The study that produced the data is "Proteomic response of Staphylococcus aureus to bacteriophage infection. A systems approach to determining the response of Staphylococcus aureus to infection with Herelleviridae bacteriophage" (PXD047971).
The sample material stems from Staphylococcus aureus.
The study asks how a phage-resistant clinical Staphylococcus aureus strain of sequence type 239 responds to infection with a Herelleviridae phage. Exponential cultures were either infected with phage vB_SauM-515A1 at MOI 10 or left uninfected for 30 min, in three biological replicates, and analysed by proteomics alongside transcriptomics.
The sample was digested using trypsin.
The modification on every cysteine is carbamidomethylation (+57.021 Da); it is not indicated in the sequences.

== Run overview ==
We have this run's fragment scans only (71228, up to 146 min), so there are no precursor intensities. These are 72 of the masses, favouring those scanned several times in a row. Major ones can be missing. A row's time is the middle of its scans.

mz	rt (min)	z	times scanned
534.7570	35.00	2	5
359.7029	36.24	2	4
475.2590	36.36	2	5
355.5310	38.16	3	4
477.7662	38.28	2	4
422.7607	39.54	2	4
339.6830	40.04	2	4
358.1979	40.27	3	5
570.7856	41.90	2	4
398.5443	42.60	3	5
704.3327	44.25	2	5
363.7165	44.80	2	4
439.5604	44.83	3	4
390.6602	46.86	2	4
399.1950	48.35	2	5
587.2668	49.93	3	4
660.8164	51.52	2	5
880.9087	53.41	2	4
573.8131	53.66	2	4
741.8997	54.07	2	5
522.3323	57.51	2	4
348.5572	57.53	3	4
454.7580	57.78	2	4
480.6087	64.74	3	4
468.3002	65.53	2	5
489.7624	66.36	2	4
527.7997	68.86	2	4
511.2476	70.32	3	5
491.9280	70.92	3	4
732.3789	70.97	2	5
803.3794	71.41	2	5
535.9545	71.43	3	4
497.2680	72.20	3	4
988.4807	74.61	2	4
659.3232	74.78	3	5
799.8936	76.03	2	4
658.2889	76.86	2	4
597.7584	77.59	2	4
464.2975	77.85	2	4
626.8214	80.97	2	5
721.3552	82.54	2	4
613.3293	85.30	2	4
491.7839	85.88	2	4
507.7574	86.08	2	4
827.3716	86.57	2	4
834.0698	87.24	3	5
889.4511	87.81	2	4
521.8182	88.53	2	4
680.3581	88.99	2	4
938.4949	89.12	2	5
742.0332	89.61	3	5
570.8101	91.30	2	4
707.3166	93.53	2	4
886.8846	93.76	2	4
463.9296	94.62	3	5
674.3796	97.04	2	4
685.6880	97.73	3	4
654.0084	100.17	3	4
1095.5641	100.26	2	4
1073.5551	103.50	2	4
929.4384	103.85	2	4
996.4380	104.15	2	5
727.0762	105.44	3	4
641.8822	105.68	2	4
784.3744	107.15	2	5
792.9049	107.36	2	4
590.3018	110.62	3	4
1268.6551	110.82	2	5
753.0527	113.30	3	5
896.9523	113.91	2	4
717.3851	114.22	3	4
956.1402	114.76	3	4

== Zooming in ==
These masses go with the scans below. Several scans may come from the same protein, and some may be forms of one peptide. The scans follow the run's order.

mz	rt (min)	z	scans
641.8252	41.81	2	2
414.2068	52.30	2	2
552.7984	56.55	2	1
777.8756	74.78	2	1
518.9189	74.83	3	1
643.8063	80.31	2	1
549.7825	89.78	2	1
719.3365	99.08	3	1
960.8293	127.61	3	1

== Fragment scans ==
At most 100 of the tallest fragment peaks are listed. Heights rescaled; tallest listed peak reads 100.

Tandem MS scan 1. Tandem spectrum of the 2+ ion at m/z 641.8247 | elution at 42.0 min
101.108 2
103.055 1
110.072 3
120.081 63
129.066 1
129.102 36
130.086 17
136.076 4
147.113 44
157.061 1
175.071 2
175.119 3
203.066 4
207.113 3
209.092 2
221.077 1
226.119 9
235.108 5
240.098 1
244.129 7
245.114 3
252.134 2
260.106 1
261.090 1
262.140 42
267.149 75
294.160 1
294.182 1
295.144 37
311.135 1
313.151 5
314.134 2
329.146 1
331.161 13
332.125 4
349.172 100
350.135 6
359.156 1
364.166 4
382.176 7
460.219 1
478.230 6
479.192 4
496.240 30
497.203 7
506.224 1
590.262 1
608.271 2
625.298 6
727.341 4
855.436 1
Hits: unassigned

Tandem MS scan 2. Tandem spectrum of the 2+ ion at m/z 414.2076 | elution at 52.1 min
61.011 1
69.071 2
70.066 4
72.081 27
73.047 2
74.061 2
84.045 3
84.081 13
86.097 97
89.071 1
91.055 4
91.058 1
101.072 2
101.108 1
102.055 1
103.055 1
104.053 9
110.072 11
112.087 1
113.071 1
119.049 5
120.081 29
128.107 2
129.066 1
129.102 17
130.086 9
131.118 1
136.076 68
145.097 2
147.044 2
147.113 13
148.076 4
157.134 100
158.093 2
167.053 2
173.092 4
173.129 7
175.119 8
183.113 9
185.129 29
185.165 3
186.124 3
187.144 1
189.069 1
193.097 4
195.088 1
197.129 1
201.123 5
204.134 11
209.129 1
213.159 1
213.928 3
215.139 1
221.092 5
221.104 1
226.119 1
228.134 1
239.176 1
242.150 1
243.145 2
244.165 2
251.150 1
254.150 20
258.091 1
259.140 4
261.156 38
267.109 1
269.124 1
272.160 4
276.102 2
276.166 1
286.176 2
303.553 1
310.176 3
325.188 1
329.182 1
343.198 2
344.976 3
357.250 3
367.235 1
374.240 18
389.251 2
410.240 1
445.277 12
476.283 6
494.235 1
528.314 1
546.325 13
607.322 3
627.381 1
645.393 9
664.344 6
Hits:
#1 YGMSLTR | confident
From: diphosphomevalonate decarboxylase (TMSFP482_05350, A0A5S9I3E3)
Annotation: {"74.061": "imm T", "86.097": "imm L/I", "104.053": "imm M", "112.087": "imm R-NH3", "136.076": "imm Y", "158.093": "y1-NH3", "175.119": "y1", "193.097": "a2", "221.092": "b2", "258.091": "internal-GMS-H2O", "259.140": "y2-NH3", "276.102": "internal-GMS", "276.166": "y2", "389.251": "y3", "476.283": "y4", "607.322": "y5", "664.344": "y6"}

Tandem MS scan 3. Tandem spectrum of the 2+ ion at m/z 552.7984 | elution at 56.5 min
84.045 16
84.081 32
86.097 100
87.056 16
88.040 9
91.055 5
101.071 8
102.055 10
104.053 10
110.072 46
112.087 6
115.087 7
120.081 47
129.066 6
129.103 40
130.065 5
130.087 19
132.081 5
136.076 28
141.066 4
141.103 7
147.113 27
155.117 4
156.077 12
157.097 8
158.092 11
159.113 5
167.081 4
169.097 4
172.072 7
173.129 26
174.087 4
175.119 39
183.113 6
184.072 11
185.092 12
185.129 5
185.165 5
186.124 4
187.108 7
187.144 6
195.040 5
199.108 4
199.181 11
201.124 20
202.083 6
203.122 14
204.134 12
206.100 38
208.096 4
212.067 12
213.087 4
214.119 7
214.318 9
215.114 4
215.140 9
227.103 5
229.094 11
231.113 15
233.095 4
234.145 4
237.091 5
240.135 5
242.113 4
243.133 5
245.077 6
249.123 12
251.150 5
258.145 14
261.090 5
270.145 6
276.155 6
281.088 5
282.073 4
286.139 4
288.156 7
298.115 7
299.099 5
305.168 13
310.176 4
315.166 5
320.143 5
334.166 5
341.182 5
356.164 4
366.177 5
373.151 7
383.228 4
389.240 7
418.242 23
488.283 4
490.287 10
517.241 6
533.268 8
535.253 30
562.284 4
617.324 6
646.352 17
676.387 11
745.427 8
Hits:
#1 NNSISVTLEK | fairly confident
From: diphosphomevalonate decarboxylase (TMSFP482_05350, A0A5S9I3E3)
Annotation: {"84.045": "imm E-H2O", "84.081": "imm K-NH3", "86.097": "imm L/I", "87.056": "a1", "102.055": "imm E", "129.103": "y1-H2O", "130.087": "y1-NH3", "147.113": "y1", "212.067": "b2-NH3", "229.094": "b2", "258.145": "y2-H2O", "270.145": "internal-SIS-H2O", "276.155": "y2", "288.156": "internal-SIS", "298.115": "b3-H2O", "299.099": "b3-NH3", "315.166": "internal-NSI", "389.240": "y3", "490.287": "y4", "676.387": "y6"}

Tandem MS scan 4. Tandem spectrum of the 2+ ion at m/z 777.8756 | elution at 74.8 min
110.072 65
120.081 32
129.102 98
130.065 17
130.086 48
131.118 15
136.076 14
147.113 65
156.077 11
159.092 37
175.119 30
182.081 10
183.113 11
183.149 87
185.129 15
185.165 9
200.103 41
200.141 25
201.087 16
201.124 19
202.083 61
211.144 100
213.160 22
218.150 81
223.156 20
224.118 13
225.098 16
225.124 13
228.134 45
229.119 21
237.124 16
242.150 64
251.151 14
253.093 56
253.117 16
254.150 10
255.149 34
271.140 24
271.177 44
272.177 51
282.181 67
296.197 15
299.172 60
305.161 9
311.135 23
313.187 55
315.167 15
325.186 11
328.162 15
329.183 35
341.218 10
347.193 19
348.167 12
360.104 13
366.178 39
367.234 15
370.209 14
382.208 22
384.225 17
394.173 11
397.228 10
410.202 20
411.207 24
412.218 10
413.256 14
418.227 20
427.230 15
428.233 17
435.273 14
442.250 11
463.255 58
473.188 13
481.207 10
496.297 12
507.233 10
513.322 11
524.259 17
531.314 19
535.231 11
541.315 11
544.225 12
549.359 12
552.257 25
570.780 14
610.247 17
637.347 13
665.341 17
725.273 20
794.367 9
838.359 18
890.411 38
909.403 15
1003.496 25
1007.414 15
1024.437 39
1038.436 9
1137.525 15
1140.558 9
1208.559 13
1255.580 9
Hits:
#1 WLDHIDEDLAEAK | confident
From: diphosphomevalonate decarboxylase (TMSFP482_05350, A0A5S9I3E3)
Annotation: {"110.072": "imm H", "129.102": "y1-H2O", "130.086": "y1-NH3", "147.113": "y1", "159.092": "imm W", "200.141": "y2-H2O", "201.124": "y2-NH3", "218.150": "y2", "272.177": "a2", "329.183": "y3-H2O", "347.193": "y3", "360.104": "internal-DED", "366.178": "internal-LDH", "418.227": "y4", "473.188": "internal-IDED", "481.207": "internal-DHID", "524.259": "a4", "531.314": "y5", "552.257": "b4", "570.780": "y10^2", "637.347": "a5", "665.341": "b5", "890.411": "y8", "909.403": "b7", "1003.496": "y9", "1024.437": "b8", "1137.525": "b9", "1140.558": "y10", "1208.559": "b10", "1255.580": "y11"}

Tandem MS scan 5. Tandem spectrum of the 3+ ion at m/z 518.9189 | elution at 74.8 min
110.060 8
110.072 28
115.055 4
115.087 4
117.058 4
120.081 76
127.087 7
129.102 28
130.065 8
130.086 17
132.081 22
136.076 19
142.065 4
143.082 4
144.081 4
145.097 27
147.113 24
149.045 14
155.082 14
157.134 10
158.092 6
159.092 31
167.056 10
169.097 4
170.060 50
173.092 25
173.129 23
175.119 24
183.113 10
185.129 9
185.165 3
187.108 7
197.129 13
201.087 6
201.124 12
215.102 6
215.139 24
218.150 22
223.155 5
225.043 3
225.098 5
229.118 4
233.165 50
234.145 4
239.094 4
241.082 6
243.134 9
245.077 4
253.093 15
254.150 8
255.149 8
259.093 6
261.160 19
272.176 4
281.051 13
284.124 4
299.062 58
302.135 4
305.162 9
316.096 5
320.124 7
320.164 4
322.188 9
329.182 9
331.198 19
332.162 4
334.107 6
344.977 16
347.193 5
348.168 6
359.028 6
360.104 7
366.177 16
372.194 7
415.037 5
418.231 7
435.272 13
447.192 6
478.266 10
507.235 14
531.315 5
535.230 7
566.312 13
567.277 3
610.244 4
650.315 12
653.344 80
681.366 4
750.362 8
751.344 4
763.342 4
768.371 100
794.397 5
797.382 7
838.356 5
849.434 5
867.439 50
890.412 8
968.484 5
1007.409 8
Same neutral mass as scan 4, at another charge and at about the same time. The peaks in common include scan 4's y1, y2, y3, y4, y5 and y8.
Hits:
#1 WLDHIDEDLAEAK | fairly confident
From: diphosphomevalonate decarboxylase (TMSFP482_05350, A0A5S9I3E3)
Annotation: {"110.072": "imm H", "129.102": "y1-H2O", "130.086": "y1-NH3", "147.113": "y1", "159.092": "imm W", "201.124": "y2-NH3", "218.150": "y2", "272.176": "a2", "329.182": "y3-H2O", "347.193": "y3", "418.231": "y4", "531.315": "y5", "890.412": "y8"}

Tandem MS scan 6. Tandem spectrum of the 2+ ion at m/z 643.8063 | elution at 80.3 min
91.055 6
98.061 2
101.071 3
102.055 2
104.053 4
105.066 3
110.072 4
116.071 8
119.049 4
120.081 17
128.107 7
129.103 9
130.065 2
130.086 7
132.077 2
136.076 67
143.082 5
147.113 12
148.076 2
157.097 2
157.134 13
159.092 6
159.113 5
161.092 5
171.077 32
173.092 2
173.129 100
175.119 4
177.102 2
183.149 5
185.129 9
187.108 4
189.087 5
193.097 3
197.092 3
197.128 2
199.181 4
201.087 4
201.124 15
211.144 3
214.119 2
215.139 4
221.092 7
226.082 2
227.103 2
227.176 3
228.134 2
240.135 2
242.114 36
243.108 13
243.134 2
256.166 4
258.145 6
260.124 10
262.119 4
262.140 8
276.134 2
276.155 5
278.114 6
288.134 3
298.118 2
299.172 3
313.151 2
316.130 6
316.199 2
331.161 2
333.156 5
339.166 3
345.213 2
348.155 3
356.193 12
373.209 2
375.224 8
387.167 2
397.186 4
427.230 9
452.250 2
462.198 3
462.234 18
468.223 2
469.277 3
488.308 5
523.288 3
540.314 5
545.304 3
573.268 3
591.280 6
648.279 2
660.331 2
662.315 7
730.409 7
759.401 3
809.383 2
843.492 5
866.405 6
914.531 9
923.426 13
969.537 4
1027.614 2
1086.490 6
Hits:
#1 SIYGGFAEWEK | confident
From: diphosphomevalonate decarboxylase (TMSFP482_05350, A0A5S9I3E3)
Annotation: {"102.055": "imm E", "120.081": "imm F", "129.103": "y1-H2O", "130.086": "y1-NH3", "136.076": "imm Y", "147.113": "y1", "159.092": "imm W", "173.092": "internal-AE-CO", "173.129": "a2", "193.097": "internal-YG-CO", "201.087": "internal-AE", "201.124": "b2", "221.092": "internal-YG", "258.145": "y2-H2O", "262.119": "internal-GGF", "276.134": "internal-GFA", "276.155": "y2", "278.114": "internal-YGG", "288.134": "internal-EW-CO", "298.118": "internal-EW-H2O", "316.130": "internal-EW", "333.156": "internal-GGFA", "348.155": "internal-FAE", "387.167": "internal-AEW", "462.234": "y3", "573.268": "y4-H2O", "591.280": "y4", "662.315": "y5", "809.383": "y6", "866.405": "y7", "923.426": "y8", "1086.490": "y9"}

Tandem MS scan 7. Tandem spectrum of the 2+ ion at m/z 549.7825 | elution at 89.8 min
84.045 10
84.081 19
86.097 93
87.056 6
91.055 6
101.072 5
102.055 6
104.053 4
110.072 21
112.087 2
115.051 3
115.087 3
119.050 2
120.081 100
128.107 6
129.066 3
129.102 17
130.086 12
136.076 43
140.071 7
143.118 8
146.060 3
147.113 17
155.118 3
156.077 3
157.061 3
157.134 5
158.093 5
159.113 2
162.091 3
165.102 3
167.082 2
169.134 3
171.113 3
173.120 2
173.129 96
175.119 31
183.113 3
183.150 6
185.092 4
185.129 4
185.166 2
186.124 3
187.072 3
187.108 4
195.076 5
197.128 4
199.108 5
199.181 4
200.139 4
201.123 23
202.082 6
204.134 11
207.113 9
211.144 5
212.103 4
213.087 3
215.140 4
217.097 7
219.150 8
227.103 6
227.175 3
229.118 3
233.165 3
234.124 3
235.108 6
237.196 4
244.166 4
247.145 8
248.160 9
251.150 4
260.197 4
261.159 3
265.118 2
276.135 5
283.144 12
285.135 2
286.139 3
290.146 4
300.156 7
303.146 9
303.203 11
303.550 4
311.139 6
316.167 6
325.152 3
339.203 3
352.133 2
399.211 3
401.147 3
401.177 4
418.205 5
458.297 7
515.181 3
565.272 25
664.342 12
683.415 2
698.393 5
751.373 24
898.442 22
Hits:
#1 SIFSVFQDR | confident
From: DMT superfamily drug/metabolite transporter (yicL, A0A2X2K7D5)
Annotation: {"84.045": "imm Q-NH3", "86.097": "imm L/I", "101.072": "imm Q", "112.087": "imm R-NH3", "120.081": "imm F", "158.093": "y1-NH3", "159.113": "internal-SV-CO", "173.129": "a2", "175.119": "y1", "183.113": "b2-H2O", "187.108": "internal-SV", "201.123": "b2", "207.113": "internal-FS-CO", "217.097": "internal-FS-H2O", "219.150": "internal-VF-CO", "233.165": "internal-IF-CO", "235.108": "internal-FS", "247.145": "internal-VF", "261.159": "internal-IF", "276.135": "internal-FQ", "290.146": "y2", "401.177": "y3-NH3", "418.205": "y3", "565.272": "y4", "664.342": "y5", "751.373": "y6", "898.442": "y7"}

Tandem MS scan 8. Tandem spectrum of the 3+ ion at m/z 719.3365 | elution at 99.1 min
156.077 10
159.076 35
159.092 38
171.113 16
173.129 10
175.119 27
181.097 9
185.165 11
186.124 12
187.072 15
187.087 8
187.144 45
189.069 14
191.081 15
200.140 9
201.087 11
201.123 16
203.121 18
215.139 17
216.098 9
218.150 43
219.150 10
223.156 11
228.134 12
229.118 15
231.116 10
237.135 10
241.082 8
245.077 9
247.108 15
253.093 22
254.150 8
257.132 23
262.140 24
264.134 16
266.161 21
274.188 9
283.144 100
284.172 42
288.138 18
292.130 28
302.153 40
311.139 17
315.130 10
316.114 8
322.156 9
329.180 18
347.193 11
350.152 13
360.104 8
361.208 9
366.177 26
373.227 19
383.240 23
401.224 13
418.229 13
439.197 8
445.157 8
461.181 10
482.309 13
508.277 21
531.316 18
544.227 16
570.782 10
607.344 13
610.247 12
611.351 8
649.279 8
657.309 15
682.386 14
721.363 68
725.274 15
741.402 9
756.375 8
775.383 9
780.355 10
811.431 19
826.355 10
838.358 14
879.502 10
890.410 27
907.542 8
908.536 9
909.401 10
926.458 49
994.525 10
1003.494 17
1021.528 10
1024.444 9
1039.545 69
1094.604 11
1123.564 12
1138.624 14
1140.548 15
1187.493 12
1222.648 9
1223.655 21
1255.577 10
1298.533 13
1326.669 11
Relative to scan 4, this peptide measures about 601.25 Da heavier. Recurring here: that scan's y3, y4, y5, y8, y9, y10, y10^2 and y11.
Hits:
#1 FYQYWLDHIDEDLAEAK | confident
From: diphosphomevalonate decarboxylase (TMSFP482_05350, A0A5S9I3E3)
Annotation: {"159.092": "imm W", "200.140": "y2-H2O", "201.123": "y2-NH3", "218.150": "y2", "266.161": "y5^2", "283.144": "a2", "311.139": "b2", "329.180": "y3-H2O", "347.193": "y3", "360.104": "internal-DED", "366.177": "internal-LDH", "418.229": "y4", "439.197": "b3", "531.316": "y5", "570.782": "y10^2", "775.383": "y7", "890.410": "y8", "1003.494": "y9", "1140.548": "y10", "1255.577": "y11"}

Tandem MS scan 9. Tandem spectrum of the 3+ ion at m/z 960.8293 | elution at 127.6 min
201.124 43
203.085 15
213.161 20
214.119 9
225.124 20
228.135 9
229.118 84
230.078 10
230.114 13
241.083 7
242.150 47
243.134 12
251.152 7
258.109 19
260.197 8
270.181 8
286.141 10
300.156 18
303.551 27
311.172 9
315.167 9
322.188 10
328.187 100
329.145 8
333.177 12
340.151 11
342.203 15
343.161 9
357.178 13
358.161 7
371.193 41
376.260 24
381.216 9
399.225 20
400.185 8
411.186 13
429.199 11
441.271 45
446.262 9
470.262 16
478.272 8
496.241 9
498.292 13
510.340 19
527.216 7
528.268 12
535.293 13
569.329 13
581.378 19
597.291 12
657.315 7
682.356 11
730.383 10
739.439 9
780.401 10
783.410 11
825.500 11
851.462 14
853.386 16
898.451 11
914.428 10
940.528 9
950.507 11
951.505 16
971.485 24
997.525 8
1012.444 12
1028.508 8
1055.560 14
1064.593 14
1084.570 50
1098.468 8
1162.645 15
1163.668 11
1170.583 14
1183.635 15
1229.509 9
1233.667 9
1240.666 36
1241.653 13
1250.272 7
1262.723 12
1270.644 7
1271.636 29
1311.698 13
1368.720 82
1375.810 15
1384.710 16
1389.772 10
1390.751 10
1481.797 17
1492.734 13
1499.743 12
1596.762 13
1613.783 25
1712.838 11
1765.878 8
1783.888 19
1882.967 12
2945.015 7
Hits: unassigned
A peptide near this m/z would explain some peaks: IQEVEGLEVVAVNDLTDDDMLAHLLK, charge 3, m/z 960.50; its peaks: b2 242.150, y2 260.197, b3 371.193, b4 470.262, y4 510.340, y5 581.378, y7 825.500, b8 898.451, y8 940.528, b9 997.525, y9 1055.560, y10 1170.583, y11 1271.636, y12 1384.710, y13 1499.743, y14 1613.783, y16 1783.888, y17 1882.967

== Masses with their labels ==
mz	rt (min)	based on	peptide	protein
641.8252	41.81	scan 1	unassigned	-
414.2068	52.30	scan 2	YGMSLTR	diphosphomevalonate decarboxylase (A0A5S9I3E3)
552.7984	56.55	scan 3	NNSISVTLEK	diphosphomevalonate decarboxylase (A0A5S9I3E3)
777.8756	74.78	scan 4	WLDHIDEDLAEAK	diphosphomevalonate decarboxylase (A0A5S9I3E3)
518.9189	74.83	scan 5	WLDHIDEDLAEAK	diphosphomevalonate decarboxylase (A0A5S9I3E3)
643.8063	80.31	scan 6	SIYGGFAEWEK	diphosphomevalonate decarboxylase (A0A5S9I3E3)
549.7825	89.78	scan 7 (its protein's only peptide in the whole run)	SIFSVFQDR	yicL (rests on one peptide)
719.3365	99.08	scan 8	FYQYWLDHIDEDLAEAK	diphosphomevalonate decarboxylase (A0A5S9I3E3)
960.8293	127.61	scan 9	unassigned	-

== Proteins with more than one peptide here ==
- Scans 2, 3, 4, 5, 6 and 8: 5 peptides of diphosphomevalonate decarboxylase (TMSFP482_05350, A0A5S9I3E3). These scans cover residues 31-40, 145-155, 194-200 and 205-221 of its 327 residues.